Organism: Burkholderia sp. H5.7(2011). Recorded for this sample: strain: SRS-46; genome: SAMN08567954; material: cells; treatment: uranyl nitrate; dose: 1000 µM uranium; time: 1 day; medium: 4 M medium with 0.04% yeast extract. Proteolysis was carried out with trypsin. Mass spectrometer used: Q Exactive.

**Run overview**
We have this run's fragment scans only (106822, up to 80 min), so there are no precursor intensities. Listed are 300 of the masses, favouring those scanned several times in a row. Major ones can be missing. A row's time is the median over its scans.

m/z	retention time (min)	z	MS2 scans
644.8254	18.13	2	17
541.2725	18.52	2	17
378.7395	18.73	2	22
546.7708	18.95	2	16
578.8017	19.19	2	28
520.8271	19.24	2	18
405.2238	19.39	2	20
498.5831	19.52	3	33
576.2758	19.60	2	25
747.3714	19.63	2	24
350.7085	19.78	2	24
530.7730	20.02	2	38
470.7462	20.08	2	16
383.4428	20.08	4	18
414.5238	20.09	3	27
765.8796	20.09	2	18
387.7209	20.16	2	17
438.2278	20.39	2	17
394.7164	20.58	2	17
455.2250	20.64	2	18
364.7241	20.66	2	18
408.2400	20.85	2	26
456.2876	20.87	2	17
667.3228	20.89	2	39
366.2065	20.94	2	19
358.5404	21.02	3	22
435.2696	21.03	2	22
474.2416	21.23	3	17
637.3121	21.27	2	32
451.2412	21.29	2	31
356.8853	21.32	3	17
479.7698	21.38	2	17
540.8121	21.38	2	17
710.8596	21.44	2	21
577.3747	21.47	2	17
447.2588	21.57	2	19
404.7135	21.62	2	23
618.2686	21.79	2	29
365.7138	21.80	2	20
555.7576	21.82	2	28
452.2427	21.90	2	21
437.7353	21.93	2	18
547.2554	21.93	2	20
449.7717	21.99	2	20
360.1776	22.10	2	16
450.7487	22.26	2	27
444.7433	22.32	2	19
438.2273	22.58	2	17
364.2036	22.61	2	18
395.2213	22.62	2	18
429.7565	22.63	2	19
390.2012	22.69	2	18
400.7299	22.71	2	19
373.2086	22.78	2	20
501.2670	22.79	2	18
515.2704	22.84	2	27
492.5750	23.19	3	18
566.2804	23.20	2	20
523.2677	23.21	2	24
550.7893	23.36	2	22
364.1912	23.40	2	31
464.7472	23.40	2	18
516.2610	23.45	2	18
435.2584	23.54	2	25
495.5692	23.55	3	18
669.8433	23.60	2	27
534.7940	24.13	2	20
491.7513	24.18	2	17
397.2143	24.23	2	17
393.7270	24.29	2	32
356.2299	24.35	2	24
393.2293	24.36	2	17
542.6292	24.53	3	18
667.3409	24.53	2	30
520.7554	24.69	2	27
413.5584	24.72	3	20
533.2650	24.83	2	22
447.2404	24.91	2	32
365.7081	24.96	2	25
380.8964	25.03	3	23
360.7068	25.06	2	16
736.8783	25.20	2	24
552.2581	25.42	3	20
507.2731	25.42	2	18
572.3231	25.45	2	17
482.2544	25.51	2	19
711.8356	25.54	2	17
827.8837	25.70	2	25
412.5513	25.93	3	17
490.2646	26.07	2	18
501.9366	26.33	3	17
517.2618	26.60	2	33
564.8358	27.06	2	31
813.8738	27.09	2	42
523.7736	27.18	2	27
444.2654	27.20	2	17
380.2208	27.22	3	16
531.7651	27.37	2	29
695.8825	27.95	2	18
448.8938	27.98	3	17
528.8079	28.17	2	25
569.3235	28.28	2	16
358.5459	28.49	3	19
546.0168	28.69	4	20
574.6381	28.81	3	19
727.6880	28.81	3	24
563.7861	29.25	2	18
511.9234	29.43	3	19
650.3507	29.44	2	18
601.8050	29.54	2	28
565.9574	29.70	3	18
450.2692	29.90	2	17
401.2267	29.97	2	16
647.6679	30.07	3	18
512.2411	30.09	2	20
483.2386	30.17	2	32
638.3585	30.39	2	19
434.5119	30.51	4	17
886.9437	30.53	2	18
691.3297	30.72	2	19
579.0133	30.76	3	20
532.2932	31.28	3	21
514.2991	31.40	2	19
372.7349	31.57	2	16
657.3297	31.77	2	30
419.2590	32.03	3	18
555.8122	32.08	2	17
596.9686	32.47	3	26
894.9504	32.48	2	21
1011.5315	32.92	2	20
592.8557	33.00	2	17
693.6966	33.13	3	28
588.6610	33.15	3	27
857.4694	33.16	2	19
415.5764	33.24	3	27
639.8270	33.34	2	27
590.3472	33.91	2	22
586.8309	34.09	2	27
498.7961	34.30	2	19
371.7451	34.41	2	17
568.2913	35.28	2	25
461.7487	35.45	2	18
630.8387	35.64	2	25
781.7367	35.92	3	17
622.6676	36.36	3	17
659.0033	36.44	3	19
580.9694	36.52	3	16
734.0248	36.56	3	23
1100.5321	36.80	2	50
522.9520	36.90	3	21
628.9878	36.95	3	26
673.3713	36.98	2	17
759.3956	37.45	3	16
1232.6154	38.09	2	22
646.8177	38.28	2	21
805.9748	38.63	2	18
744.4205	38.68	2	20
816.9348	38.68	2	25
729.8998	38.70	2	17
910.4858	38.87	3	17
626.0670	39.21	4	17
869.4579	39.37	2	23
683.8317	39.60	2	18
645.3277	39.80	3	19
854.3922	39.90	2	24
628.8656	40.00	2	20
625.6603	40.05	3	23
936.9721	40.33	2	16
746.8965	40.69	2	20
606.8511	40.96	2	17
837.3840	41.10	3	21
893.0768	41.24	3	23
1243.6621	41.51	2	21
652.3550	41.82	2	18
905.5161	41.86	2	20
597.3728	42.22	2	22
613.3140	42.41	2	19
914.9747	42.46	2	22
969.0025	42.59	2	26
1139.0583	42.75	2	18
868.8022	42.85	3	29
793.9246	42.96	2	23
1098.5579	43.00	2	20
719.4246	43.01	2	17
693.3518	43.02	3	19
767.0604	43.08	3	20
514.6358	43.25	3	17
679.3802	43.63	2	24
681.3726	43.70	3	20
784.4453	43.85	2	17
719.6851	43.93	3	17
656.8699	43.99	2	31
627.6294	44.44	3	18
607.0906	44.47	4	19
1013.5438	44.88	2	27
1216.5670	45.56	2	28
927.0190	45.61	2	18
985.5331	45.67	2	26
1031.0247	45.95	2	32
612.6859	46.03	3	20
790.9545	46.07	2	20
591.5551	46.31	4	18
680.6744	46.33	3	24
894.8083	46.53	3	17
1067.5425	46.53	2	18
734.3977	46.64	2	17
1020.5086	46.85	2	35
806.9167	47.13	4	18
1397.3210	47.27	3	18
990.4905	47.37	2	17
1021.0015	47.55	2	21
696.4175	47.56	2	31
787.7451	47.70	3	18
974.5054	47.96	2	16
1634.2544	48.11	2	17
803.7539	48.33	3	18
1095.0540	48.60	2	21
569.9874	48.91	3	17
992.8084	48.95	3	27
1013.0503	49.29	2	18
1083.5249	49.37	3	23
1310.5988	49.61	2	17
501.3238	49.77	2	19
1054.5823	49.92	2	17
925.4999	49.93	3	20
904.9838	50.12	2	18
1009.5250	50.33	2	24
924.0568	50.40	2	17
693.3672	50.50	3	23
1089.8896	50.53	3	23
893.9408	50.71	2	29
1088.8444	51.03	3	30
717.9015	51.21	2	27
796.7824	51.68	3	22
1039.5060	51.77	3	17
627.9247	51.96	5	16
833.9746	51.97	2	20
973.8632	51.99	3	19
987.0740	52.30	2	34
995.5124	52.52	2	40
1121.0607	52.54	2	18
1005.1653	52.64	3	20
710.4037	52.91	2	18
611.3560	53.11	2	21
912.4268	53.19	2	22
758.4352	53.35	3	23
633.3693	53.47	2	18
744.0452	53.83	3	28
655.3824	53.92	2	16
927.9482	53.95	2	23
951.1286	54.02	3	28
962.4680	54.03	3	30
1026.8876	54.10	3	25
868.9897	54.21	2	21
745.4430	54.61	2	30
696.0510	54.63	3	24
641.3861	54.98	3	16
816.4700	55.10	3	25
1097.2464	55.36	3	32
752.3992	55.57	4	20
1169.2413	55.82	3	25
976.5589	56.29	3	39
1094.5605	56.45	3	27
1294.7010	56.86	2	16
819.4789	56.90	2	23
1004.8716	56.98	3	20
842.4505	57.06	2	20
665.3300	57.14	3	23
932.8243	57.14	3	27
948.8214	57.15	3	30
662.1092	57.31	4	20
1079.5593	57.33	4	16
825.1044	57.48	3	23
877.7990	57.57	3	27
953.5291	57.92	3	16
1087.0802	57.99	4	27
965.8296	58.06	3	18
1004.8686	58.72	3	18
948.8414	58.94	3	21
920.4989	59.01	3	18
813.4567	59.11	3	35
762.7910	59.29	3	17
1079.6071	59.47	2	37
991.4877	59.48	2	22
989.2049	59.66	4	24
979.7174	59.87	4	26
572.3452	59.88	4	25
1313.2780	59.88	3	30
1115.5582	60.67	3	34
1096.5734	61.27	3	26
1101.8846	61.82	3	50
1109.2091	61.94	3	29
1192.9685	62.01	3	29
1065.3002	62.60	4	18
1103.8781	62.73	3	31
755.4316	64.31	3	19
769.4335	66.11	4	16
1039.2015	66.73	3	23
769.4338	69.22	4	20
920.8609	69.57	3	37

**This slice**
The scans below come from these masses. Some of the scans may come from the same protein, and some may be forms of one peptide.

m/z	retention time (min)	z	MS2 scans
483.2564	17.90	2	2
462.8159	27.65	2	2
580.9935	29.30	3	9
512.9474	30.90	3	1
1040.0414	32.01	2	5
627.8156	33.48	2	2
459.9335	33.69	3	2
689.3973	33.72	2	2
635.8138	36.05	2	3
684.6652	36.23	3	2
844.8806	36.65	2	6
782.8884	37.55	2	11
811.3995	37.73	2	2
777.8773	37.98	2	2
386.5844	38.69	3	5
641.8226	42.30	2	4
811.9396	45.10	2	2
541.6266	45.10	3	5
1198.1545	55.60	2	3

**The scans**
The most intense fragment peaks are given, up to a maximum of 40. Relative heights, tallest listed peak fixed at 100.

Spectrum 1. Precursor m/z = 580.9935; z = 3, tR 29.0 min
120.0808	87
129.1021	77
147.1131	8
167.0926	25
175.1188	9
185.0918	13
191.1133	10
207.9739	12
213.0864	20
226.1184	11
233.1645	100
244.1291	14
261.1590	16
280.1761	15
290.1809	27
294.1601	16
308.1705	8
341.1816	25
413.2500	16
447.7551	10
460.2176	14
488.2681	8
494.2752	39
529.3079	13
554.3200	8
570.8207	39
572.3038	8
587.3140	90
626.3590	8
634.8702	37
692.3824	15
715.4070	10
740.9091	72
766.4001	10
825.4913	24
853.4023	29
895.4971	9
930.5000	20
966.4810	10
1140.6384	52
Interpretation: IFPDKPISQKP[+15.9949]AEVR
Confidence in the match: 35%
Peak annotations:
175.1188: y1
587.3140: y5
294.1601: y5^2
715.4070: y6
930.5000: y8
1140.6384: y10
570.8207: y10^2
634.8702: y11^2
692.3824: y12^2
740.9091: y13^2
494.2752: y13^3
261.1590: b2
626.3590: y11-NH3^2
341.1816: b6-NH3^2
233.1645: a2
185.0918: int(P[+15.9949]A)
213.0864: int(PD)
244.1291: int(DK)
120.0808: imm F

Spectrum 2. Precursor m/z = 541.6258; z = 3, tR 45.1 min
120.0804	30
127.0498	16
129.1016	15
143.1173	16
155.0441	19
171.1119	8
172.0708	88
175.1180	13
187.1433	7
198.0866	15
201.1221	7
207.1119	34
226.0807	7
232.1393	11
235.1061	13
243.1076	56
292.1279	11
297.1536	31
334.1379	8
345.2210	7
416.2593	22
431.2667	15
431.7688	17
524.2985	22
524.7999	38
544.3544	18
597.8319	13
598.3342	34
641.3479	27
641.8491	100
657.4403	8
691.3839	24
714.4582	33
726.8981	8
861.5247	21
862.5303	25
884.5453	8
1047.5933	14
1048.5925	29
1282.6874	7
Interpretation: GNAVSFGEFGLKAIGR
Confidence in the match: 99%
Peak annotations:
175.1180: y1
232.1393: y2
345.2210: y3
416.2593: y4
544.3544: y5
657.4403: y6
714.4582: y7
861.5247: y8
431.2667: y8^2
1047.5933: y10
524.2985: y10^2
597.8319: y11^2
641.3479: y12^2
172.0708: b2
243.1076: b3
155.0441: b2-NH3
226.0807: b3-NH3
143.1173: int(AV-CO)
171.1119: int(AV)
207.1119: int(SF-CO)
235.1061: int(SF)
292.1279: int(SFG)
334.1379: int(FGE)
120.0804: imm F

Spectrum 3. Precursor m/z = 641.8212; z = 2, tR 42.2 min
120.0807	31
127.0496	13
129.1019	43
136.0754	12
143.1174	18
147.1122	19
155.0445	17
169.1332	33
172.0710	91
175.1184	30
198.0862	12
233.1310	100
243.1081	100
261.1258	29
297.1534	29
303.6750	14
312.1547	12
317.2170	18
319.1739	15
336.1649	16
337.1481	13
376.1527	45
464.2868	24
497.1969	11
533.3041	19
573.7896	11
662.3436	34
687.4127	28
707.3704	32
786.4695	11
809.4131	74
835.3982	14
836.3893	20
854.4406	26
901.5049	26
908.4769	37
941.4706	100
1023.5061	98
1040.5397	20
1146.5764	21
Compared with scan 2, the neutral mass is about 340.23 Da lighter. The peaks in common include scan 2's b2 and b3. Shifted by that mass: scan 2's y6 to 317.2170 (y3 here), y10 to 707.3704 (y6 here).
Interpretation: GNAVSFGE[+57.0215]FGLK
Confidence in the match: 75%
Peak annotations:
147.1122: y1
317.2170: y3
464.2868: y4
707.3704: y6
854.4406: y7
941.4706: y8
1040.5397: y9
172.0710: b2
243.1081: b3
129.1019: y1-H2O
1023.5061: y9-NH3
155.0445: b2-NH3
120.0807: imm F

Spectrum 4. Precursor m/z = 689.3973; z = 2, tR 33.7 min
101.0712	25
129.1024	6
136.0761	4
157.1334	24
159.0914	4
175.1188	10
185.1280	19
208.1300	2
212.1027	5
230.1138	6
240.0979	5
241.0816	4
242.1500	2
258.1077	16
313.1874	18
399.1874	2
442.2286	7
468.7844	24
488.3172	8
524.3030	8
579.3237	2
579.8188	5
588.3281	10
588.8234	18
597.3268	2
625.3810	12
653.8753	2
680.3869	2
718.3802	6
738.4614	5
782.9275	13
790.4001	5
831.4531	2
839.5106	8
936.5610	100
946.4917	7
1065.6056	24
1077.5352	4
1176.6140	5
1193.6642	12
Interpretation: ALQEPTLHTVIR
Confidence in the match: 99%
Peak annotations:
175.1188: y1
488.3172: y4
625.3810: y5
738.4614: y6
839.5106: y7
936.5610: y8
468.7844: y8^2
1065.6056: y9
1193.6642: y10
653.8753: y11^2
185.1280: b2
313.1874: b3
442.2286: b4
524.3030: y9-H2O^2
588.3281: y10-H2O^2
588.8234: y10-NH3^2
157.1334: a2
680.3869: precursor-H2O^2
230.1138: int(QE-CO)
240.0979: int(QE-H2O)
242.1500: int(LQ)
258.1077: int(QE)
101.0712: imm Q

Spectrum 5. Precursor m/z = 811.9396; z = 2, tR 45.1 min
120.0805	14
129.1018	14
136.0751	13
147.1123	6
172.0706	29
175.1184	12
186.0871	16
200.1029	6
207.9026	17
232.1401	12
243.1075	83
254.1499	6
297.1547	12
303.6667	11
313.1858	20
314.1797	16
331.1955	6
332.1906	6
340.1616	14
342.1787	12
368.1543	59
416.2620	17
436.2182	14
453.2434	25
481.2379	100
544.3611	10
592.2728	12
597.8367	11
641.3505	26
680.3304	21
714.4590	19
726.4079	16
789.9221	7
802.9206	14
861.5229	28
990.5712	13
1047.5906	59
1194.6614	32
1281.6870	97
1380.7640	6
Same neutral mass as scan 2, in a different charge state and at about the same time. Shared peaks include that scan's y2, y4, y5, y7, y8, y10, y11^2 and y12^2.
Interpretation: GNAVSFGEFGLKAIGR
Confidence in the match: 99%
Peak annotations:
175.1184: y1
232.1401: y2
416.2620: y4
544.3611: y5
714.4590: y7
861.5229: y8
990.5712: y9
1047.5906: y10
1194.6614: y11
597.8367: y11^2
1281.6870: y12
641.3505: y12^2
1380.7640: y13
726.4079: y14^2
172.0706: b2
243.1075: b3
342.1787: b4
314.1797: a4
802.9206: precursor-H2O^2
186.0871: int(NA)
120.0805: imm F

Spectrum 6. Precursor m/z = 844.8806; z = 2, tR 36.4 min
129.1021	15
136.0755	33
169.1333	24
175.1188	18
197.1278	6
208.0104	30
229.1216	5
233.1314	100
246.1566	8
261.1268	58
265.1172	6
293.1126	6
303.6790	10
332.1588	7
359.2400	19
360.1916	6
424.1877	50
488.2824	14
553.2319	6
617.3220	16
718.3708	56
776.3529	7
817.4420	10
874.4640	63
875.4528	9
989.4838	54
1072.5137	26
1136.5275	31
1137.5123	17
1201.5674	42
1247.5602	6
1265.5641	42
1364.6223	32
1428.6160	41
Interpretation: M[+15.9949]LYEM[+15.9949]DGVTEELAR
Confidence in the match: 99%
Peak annotations:
175.1188: y1
246.1566: y2
359.2400: y3
488.2824: y4
617.3220: y5
718.3708: y6
817.4420: y7
874.4640: y8
989.4838: y9
1136.5275: y10
1265.5641: y11
1428.6160: y12
261.1268: b2
424.1877: b3
553.2319: b4
1201.5674: y11-CH4SO
1247.5602: y11-H2O
197.1278: b2-CH4SO
360.1916: b3-CH4SO
233.1314: a2
265.1172: int(YE-CO)
293.1126: int(YE)
136.0755: imm Y

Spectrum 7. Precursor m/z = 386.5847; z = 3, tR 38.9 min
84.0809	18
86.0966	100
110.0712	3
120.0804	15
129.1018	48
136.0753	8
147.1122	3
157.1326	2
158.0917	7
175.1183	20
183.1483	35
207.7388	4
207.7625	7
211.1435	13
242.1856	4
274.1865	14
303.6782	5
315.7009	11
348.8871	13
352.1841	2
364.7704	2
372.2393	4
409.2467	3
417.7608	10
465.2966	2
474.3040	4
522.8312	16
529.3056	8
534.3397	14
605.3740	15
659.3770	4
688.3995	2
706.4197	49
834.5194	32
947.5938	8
Interpretation: LPLKTAFIVR
Confidence in the match: 99%
Peak annotations:
175.1183: y1
274.1865: y2
534.3397: y4
605.3740: y5
706.4197: y6
834.5194: y7
417.7608: y7^2
947.5938: y8
474.3040: y8^2
522.8312: y9^2
348.8871: y9^3
211.1435: b2
158.0917: y1-NH3
409.2467: y7-NH3^2
465.2966: y8-H2O^2
183.1483: a2
242.1856: int(LK)
84.0809: imm K-NH3
86.0966: imm L/I
120.0804: imm F

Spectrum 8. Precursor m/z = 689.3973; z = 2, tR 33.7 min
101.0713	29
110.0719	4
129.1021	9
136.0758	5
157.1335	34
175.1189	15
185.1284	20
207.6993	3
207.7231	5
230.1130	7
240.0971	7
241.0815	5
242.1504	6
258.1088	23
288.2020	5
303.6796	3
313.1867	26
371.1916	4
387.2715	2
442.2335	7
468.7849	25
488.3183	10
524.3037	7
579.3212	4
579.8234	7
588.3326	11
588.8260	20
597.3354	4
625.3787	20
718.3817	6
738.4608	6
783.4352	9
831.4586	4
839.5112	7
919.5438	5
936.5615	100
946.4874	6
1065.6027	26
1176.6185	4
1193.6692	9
Same precursor as scan 4 and at about the same time. The peaks in common include that scan's y4, y5, y6, y7, y8, y8^2, y9 and y10.
Interpretation: ALQEPTLHTVIR
Confidence in the match: 99%
Peak annotations:
175.1189: y1
288.2020: y2
387.2715: y3
488.3183: y4
625.3787: y5
738.4608: y6
839.5112: y7
936.5615: y8
468.7849: y8^2
1065.6027: y9
1193.6692: y10
597.3354: y10^2
185.1284: b2
313.1867: b3
442.2335: b4
919.5438: y8-NH3
524.3037: y9-H2O^2
588.3326: y10-H2O^2
588.8260: y10-NH3^2
157.1335: a2
230.1130: int(QE-CO)
240.0971: int(QE-H2O)
242.1504: int(LQ)
258.1088: int(QE)
371.1916: int(LQE)
101.0713: imm Q
110.0719: imm H

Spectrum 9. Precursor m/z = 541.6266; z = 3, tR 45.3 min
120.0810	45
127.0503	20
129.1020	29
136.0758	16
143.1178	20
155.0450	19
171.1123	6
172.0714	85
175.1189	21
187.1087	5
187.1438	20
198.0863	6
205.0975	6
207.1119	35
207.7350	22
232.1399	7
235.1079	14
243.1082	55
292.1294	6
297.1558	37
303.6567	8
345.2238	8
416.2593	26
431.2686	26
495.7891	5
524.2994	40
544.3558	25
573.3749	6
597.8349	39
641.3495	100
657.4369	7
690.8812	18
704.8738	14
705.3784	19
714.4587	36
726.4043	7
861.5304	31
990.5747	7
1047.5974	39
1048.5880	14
The same precursor as scan 2 and at about the same time. Shared peaks include that scan's y6, y7, y8, y8^2, y10, y10^2, y11^2 and y12^2.
Interpretation: GNAVSFGEFGLKAIGR
Confidence in the match: 99%
Peak annotations:
175.1189: y1
232.1399: y2
345.2238: y3
416.2593: y4
544.3558: y5
657.4369: y6
714.4587: y7
861.5304: y8
431.2686: y8^2
990.5747: y9
495.7891: y9^2
1047.5974: y10
524.2994: y10^2
597.8349: y11^2
641.3495: y12^2
690.8812: y13^2
726.4043: y14^2
172.0714: b2
243.1082: b3
155.0450: b2-NH3
143.1178: int(AV-CO)
171.1123: int(AV)
187.1087: int(VS)
205.0975: int(FG)
207.1119: int(SF-CO)
235.1079: int(SF)
292.1294: int(SFG)
120.0810: imm F

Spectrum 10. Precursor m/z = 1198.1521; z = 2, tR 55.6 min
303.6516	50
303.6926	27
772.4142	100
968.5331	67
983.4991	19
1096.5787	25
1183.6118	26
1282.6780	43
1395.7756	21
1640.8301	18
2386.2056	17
Interpretation: AVGLETALNMIVSGAPVPSEQLAK
Confidence in the match: 90%
Peak annotations:
772.4142: y7
968.5331: y9
1096.5787: y11
1183.6118: y12
1282.6780: y13
1395.7756: y14
1640.8301: y16
983.4991: b10-NH3

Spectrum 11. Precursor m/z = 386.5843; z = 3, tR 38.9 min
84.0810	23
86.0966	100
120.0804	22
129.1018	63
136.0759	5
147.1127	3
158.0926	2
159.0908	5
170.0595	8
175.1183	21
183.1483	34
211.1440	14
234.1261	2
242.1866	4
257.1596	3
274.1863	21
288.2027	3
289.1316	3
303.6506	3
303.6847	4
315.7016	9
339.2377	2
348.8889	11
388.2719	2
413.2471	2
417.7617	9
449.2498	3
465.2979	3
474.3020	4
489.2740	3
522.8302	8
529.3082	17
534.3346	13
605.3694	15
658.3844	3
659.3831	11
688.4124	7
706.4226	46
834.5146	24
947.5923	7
Same precursor as scan 7 and at about the same time. The peaks in common include that scan's y5, y6, y7, y7^2, y8, y8^2, y9^2 and y9^3.
Interpretation: LPLKTAFIVR
Confidence in the match: 99%
Peak annotations:
175.1183: y1
274.1863: y2
534.3346: y4
605.3694: y5
706.4226: y6
834.5146: y7
417.7617: y7^2
947.5923: y8
474.3020: y8^2
522.8302: y9^2
348.8889: y9^3
211.1440: b2
158.0926: y1-NH3
257.1596: y2-NH3
688.4124: y6-H2O
465.2979: y8-H2O^2
183.1483: a2
242.1866: int(LK)
339.2377: int(PLK)
84.0810: imm K-NH3
86.0966: imm L/I
120.0804: imm F

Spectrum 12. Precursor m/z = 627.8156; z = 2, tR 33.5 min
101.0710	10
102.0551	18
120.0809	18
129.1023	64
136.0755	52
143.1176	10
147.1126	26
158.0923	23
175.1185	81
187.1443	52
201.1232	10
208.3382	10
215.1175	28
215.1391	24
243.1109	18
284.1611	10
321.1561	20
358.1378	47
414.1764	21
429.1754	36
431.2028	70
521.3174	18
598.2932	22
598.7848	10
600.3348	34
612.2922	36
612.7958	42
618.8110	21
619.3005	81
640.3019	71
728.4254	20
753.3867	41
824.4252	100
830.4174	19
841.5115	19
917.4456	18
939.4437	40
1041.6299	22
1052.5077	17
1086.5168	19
Interpretation: LMADAIAGYMAK
Confidence in the match: 80%
Peak annotations:
147.1126: y1
640.3019: y6
753.3867: y7
824.4252: y8
939.4437: y9
431.2028: b4
129.1023: y1-H2O
201.1232: y2-NH3
618.8110: precursor-H2O^2
619.3005: precursor-NH3^2
136.0755: imm Y

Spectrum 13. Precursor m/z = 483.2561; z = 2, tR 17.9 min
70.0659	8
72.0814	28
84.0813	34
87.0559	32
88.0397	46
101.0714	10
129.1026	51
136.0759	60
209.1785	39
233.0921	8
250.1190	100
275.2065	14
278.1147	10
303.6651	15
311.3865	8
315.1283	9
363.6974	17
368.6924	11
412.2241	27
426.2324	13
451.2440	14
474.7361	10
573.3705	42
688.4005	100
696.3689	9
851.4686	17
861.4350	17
Interpretation: NYDAQVKK
Confidence in the match: 98%
Peak annotations:
275.2065: y2
573.3705: y5
688.4005: y6
851.4686: y7
426.2324: y7^2
278.1147: b2
129.1026: y1-H2O
87.0559: a1
250.1190: a2
474.7361: precursor-NH3^2
315.1283: int(DAQ)
72.0814: imm V
84.0813: imm K-NH3
88.0397: imm D
101.0714: imm Q
136.0759: imm Y

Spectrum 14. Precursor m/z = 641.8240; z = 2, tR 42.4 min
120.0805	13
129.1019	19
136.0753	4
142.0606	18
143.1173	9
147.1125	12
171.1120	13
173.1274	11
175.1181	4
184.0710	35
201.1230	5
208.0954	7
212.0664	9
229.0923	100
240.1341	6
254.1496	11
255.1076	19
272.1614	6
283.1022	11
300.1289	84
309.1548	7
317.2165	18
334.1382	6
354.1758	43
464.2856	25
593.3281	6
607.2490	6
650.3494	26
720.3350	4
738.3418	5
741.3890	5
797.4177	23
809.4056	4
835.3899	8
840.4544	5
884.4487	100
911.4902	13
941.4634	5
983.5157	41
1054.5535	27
Interpretation: [+57.0215]-GNAVSFGEFGLK
Confidence in the match: 60%
Peak annotations:
147.1125: y1
317.2165: y3
464.2856: y4
593.3281: y5
650.3494: y6
797.4177: y7
884.4487: y8
983.5157: y9
1054.5535: y10
229.0923: b2
300.1289: b3
129.1019: y1-H2O
212.0664: b2-NH3
283.1022: b3-NH3
143.1173: int(AV-CO)
171.1120: int(AV)
334.1382: int(FGE)
120.0805: imm F

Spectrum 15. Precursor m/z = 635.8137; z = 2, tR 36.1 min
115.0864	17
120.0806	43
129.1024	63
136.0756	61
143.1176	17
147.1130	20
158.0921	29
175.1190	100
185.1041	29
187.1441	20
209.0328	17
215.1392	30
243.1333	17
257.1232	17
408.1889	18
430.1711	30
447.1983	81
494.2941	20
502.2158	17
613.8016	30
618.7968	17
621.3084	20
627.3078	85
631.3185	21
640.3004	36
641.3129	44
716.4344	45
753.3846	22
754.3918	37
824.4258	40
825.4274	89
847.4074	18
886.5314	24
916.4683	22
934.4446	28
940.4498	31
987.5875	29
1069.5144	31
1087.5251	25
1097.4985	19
Interpretation: LM[+15.9949]ADAIAGYMAK
Confidence in the match: 40%
Peak annotations:
147.1130: y1
640.3004: y6
753.3846: y7
824.4258: y8
447.1983: b4
631.3185: b6
129.1024: y1-H2O
627.3078: precursor-NH3^2
136.0756: imm Y

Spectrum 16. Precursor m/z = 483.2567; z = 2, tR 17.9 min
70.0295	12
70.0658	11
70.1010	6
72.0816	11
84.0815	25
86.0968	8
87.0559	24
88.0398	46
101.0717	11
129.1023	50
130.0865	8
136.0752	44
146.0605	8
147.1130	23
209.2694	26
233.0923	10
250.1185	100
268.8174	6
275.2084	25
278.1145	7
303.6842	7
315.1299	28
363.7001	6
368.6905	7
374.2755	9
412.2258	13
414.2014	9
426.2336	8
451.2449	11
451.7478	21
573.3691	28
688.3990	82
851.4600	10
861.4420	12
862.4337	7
The same precursor as scan 13 and at about the same time. Shared peaks include that scan's b2, y2, y5, y6, y7 and y7^2.
Interpretation: NYDAQVKK
Confidence in the match: 99%
Peak annotations:
147.1130: y1
275.2084: y2
374.2755: y3
573.3691: y5
688.3990: y6
851.4600: y7
426.2336: y7^2
278.1145: b2
129.1023: y1-H2O
130.0865: y1-NH3
87.0559: a1
250.1185: a2
315.1299: int(DAQ)
414.2014: int(DAQV)
72.0816: imm V
84.0815: imm K-NH3
88.0398: imm D
101.0717: imm Q
136.0752: imm Y

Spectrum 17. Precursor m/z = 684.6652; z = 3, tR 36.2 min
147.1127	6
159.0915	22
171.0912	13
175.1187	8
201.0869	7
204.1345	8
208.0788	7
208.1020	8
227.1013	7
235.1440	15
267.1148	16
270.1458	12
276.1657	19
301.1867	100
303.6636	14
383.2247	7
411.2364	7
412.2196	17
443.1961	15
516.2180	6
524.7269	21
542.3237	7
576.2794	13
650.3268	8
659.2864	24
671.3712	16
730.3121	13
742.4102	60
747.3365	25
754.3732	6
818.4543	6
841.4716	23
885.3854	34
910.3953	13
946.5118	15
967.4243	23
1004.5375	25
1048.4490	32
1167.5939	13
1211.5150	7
Interpretation: MGNGKGNPEYYVAEIQPGK
Confidence in the match: 99%
Peak annotations:
147.1127: y1
204.1345: y2
301.1867: y3
542.3237: y5
671.3712: y6
742.4102: y7
841.4716: y8
1004.5375: y9
1167.5939: y10
754.3732: y13^2
659.2864: b7
885.3854: b9
443.1961: b9^2
1048.4490: b10
524.7269: b10^2
1211.5150: b11
411.2364: y4-H2O
412.2196: y4-NH3
516.2180: b10-NH3^2
201.0869: int(AE)
227.1013: int(PE)

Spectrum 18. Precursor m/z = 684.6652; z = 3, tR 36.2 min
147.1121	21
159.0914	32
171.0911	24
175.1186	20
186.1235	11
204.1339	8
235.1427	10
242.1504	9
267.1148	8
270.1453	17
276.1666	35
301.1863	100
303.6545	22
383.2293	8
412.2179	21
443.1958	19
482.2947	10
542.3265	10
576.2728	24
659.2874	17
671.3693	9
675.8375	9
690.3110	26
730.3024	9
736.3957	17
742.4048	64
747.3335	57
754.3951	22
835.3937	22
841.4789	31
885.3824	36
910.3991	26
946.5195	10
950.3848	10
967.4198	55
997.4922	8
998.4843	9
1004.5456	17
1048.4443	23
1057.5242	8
The same precursor as scan 17 and at about the same time. The peaks in common include scan 17's y1, y2, y3, y5, y6, y7, y8 and y9.
Interpretation: MGNGKGNPEYYVAEIQPGK
Confidence in the match: 99%
Peak annotations:
147.1121: y1
204.1339: y2
301.1863: y3
542.3265: y5
671.3693: y6
742.4048: y7
841.4789: y8
1004.5456: y9
659.2874: b7
885.3824: b9
443.1958: b9^2
1048.4443: b10
186.1235: y2-H2O
412.2179: y4-NH3
242.1504: int(IQ)

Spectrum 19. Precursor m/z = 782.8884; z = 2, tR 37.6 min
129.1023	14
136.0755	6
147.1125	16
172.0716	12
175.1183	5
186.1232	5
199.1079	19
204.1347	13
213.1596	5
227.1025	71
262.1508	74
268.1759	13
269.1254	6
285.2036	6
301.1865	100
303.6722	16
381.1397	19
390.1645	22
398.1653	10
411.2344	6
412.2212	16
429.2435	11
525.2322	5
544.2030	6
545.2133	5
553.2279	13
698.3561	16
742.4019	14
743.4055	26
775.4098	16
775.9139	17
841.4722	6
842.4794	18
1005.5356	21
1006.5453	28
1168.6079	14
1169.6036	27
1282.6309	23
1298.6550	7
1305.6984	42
Compared with scan 17, the neutral mass is about 487.21 Da lighter. Recurring here: scan 17's y1, y2, y3, y7 and y8. Shifted by that mass: scan 17's b7 to 172.0716 (b2 here), b9 to 398.1653 (b4 here).
Interpretation: GNPEYYVAEIQPGK
Confidence in the match: 99%
Peak annotations:
147.1125: y1
204.1347: y2
301.1865: y3
429.2435: y4
742.4019: y7
841.4722: y8
172.0716: b2
269.1254: b3
398.1653: b4
129.1023: y1-H2O
186.1232: y2-H2O
411.2344: y4-H2O
412.2212: y4-NH3
381.1397: b4-NH3
544.2030: b5-NH3
390.1645: int(PEY)
553.2279: int(PEYY)
136.0755: imm Y

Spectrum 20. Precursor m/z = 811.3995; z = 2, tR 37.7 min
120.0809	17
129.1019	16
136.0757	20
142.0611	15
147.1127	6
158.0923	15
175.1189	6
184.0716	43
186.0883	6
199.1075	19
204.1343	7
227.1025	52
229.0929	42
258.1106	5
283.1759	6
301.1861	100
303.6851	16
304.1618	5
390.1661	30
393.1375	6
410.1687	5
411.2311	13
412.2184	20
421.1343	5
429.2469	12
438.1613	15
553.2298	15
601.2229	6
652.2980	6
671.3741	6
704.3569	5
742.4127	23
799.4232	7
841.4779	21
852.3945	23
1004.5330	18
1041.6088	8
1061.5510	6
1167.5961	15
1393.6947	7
Compared with scan 19, this peptide measures about 57.02 Da heavier. Recurring here: that scan's y1, y2, y3, y4, y7 and y8. Moved by the same mass: scan 19's b2 to 229.0929.
Interpretation: [+57.0215]-GNPEYYVAEIQPGK
Confidence in the match: 60%
Peak annotations:
147.1127: y1
204.1343: y2
301.1861: y3
429.2469: y4
671.3741: y6
742.4127: y7
841.4779: y8
1004.5330: y9
1167.5961: y10
1393.6947: y12
229.0929: b2
129.1019: y1-H2O
283.1759: y3-H2O
412.2184: y4-NH3
438.1613: b4-NH3
601.2229: b5-NH3
199.1075: int(PE-CO)
227.1025: int(PE)
390.1661: int(PEY)
553.2298: int(PEYY)
652.2980: int(PEYYV)
136.0757: imm Y

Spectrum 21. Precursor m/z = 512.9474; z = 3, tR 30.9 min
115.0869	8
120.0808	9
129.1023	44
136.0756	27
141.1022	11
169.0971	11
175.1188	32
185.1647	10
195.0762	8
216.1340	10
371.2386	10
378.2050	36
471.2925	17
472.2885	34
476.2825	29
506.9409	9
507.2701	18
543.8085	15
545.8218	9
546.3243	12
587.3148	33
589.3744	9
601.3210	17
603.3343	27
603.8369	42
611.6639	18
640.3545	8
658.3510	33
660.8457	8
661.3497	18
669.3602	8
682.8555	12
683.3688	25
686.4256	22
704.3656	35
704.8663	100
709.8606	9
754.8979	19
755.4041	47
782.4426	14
Interpretation: AASKIPDVPADTPVR
Confidence in the match: 90%
Peak annotations:
175.1188: y1
371.2386: y3
472.2885: y4
587.3148: y5
658.3510: y6
755.4041: y7
378.2050: y7^2
471.2925: b5
683.3688: b7
782.4426: b8
115.0869: a2
507.2701: precursor-NH3^3

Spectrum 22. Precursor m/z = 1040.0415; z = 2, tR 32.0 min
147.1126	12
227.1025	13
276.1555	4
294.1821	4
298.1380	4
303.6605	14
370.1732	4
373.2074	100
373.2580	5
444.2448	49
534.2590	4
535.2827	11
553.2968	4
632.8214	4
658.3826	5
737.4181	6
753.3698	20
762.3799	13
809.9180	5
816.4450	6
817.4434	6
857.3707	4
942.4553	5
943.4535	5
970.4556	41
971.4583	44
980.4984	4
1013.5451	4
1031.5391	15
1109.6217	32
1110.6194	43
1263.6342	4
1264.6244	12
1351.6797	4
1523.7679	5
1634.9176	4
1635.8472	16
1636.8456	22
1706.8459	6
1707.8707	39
Interpretation: none found

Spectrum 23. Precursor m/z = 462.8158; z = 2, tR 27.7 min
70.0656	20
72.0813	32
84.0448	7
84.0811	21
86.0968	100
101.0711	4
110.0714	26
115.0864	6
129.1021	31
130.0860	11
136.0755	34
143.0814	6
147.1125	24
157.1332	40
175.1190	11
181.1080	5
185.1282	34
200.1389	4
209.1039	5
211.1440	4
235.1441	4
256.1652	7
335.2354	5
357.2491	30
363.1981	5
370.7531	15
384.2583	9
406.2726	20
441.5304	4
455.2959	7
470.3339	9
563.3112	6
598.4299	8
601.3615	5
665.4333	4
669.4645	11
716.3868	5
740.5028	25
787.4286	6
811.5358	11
Interpretation: LAAAKLPLK
Confidence in the match: 99%
Peak annotations:
147.1125: y1
357.2491: y3
470.3339: y4
598.4299: y5
669.4645: y6
335.2354: y6^2
740.5028: y7
370.7531: y7^2
811.5358: y8
406.2726: y8^2
185.1282: b2
256.1652: b3
455.2959: b5
665.4333: b7
129.1021: y1-H2O
130.0860: y1-NH3
157.1332: a2
115.0864: int(AA-CO)
143.0814: int(AA)
200.1389: int(AK)
211.1440: int(LP)
384.2583: int(AAKL)
70.0656: imm P
84.0811: imm K-NH3
86.0968: imm L/I

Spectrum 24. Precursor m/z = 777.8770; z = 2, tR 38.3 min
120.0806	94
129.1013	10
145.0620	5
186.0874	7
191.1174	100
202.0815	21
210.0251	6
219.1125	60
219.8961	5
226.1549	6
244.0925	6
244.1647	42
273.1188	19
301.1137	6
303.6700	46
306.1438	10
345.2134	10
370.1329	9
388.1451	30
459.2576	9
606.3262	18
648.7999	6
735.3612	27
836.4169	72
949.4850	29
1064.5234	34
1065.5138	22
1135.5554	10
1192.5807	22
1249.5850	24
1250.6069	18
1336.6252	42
Interpretation: AFSGGADITEFNTPK
Confidence in the match: 99%
Peak annotations:
244.1647: y2
345.2134: y3
459.2576: y4
606.3262: y5
735.3612: y6
836.4169: y7
949.4850: y8
1064.5234: y9
1135.5554: y10
1192.5807: y11
1249.5850: y12
1336.6252: y13
219.1125: b2
306.1438: b3
129.1013: y1-H2O
226.1549: y2-H2O
191.1174: a2
145.0620: int(SG)
186.0874: int(GGA)
202.0815: int(SGG)
244.0925: int(GAD)
273.1188: int(SGGA)
301.1137: int(GGAD)
120.0806: imm F

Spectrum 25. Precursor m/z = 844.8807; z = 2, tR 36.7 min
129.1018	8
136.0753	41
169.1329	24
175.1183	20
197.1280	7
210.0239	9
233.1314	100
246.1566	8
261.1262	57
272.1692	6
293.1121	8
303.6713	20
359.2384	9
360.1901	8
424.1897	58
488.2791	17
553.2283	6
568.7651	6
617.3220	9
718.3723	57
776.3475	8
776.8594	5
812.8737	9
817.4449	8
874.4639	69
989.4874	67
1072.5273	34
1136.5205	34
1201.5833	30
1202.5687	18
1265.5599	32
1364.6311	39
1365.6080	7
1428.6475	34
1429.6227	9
The same precursor as scan 6 and at about the same time. Shared peaks include scan 6's y5, y6, y7, y8, y9, y10, y11 and y12.
Interpretation: M[+15.9949]LYEM[+15.9949]DGVTEELAR
Confidence in the match: 99%
Peak annotations:
175.1183: y1
246.1566: y2
359.2384: y3
488.2791: y4
617.3220: y5
718.3723: y6
817.4449: y7
874.4639: y8
989.4874: y9
1136.5205: y10
568.7651: y10^2
1265.5599: y11
1428.6475: y12
261.1262: b2
424.1897: b3
553.2283: b4
1072.5273: y10-CH4SO
1364.6311: y12-CH4SO
197.1280: b2-CH4SO
360.1901: b3-CH4SO
233.1314: a2
812.8737: precursor-CH4SO^2
293.1121: int(YE)
136.0753: imm Y

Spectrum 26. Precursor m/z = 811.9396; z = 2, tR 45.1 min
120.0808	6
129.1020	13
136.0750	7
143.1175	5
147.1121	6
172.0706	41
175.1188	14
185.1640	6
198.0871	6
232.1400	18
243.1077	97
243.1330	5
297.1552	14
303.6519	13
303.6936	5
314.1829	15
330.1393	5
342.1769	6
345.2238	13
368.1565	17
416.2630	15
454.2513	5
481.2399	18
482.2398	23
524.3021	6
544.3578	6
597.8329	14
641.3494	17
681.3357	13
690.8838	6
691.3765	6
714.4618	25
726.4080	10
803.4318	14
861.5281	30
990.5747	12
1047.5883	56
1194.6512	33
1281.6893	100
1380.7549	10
Same precursor as scan 5 and at about the same time. Recurring here: scan 5's y9, y10, y11, y11^2, y12, y12^2, y13 and y14^2.
Interpretation: GNAVSFGEFGLKAIGR
Confidence in the match: 99%
Peak annotations:
175.1188: y1
232.1400: y2
345.2238: y3
416.2630: y4
544.3578: y5
714.4618: y7
861.5281: y8
990.5747: y9
1047.5883: y10
524.3021: y10^2
1194.6512: y11
597.8329: y11^2
1281.6893: y12
641.3494: y12^2
1380.7549: y13
690.8838: y13^2
726.4080: y14^2
172.0706: b2
243.1077: b3
342.1769: b4
314.1829: a4
803.4318: precursor-NH3^2
120.0808: imm F

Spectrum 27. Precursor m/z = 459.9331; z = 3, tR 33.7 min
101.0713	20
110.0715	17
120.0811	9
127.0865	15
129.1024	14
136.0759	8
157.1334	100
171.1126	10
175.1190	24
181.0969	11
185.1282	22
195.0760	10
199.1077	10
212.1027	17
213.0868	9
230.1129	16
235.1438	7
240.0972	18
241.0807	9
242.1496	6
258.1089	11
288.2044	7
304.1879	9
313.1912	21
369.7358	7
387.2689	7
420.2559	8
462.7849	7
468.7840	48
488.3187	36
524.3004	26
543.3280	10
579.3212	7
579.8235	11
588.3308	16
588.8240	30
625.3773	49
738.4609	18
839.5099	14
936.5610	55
The same neutral mass as scan 4, at another charge and at about the same time. Shared peaks include scan 4's b2, y1, y4, y5, y6, y7, y8 and y8^2.
Interpretation: ALQEPTLHTVIR
Confidence in the match: 99%
Peak annotations:
175.1190: y1
288.2044: y2
387.2689: y3
488.3187: y4
625.3773: y5
738.4609: y6
369.7358: y6^2
839.5099: y7
420.2559: y7^2
936.5610: y8
468.7840: y8^2
185.1282: b2
304.1879: y5-H2O^2
524.3004: y9-H2O^2
588.3308: y10-H2O^2
588.8240: y10-NH3^2
157.1334: a2
171.1126: int(PT-CO)
181.0969: int(PT-H2O)
199.1077: int(PT)
230.1129: int(QE-CO)
240.0972: int(QE-H2O)
242.1496: int(LQ)
258.1089: int(QE)
101.0713: imm Q
110.0715: imm H

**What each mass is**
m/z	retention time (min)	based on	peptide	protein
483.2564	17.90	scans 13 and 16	NYDAQVKK	3-hydroxyacyl-CoA dehydrogenase (A0A125DMP3)
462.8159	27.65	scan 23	LAAAKLPLK	rplP
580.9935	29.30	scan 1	IFPDKPISQKP[+15.9949]AEVR (only a guess)	rplP, if the peptide is right
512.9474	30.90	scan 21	AASKIPDVPADTPVR	3-hydroxyacyl-CoA dehydrogenase (A0A125DMP3)
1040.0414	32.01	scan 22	unlabelled	-
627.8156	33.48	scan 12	LMADAIAGYMAK (uncertain)	Branched-chain amino acid ABC transporter substrate-binding protein (A0A2S8IYZ3), if the peptide is right
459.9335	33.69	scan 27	ALQEPTLHTVIR	3-hydroxyacyl-CoA dehydrogenase (A0A125DMP3)
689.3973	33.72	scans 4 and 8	ALQEPTLHTVIR	3-hydroxyacyl-CoA dehydrogenase (A0A125DMP3)
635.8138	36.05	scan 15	LM[+15.9949]ADAIAGYMAK (only a guess)	Branched-chain amino acid ABC transporter substrate-binding protein (A0A2S8IYZ3), if the peptide is right
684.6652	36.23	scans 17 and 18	MGNGKGNPEYYVAEIQPGK	rplP
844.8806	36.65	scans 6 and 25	M[+15.9949]LYEM[+15.9949]DGVTEELAR	rplP
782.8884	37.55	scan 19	GNPEYYVAEIQPGK	rplP
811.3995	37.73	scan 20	[+57.0215]-GNPEYYVAEIQPGK (uncertain)	rplP, if the peptide is right
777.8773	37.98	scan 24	AFSGGADITEFNTPK	3-hydroxyacyl-CoA dehydrogenase (A0A125DMP3)
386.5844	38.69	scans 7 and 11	LPLKTAFIVR	rplP
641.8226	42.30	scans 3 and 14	GNAVSFGE[+57.0215]FGLK (uncertain)	rplP, if the peptide is right
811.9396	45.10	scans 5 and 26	GNAVSFGEFGLKAIGR	rplP
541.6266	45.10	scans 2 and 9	GNAVSFGEFGLKAIGR	rplP
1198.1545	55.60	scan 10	AVGLETALNMIVSGAPVPSEQLAK	3-hydroxyacyl-CoA dehydrogenase (A0A125DMP3)

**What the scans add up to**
- Scans 2, 5, 6, 7, 9, 11, 17, 18, 19, 23, 25 and 26: 6 peptides of Large ribosomal subunit protein uL16 (rplP, A0A102J076, Burkholderia ubonensis). These scans cover residues 24-39, 83-115 and 120-134 of its 138 residues. Scans 1, 3, 14 and 20 may belong here too.
- Scans 4, 8, 10, 13, 16, 21, 24 and 27: 5 peptides of 3-hydroxyacyl-CoA dehydrogenase (WL29_17290, A0A125DMP3, Burkholderia ubonensis). These scans cover residues 56-82, 143-166, 277-291 and 339-346 of its 694 residues.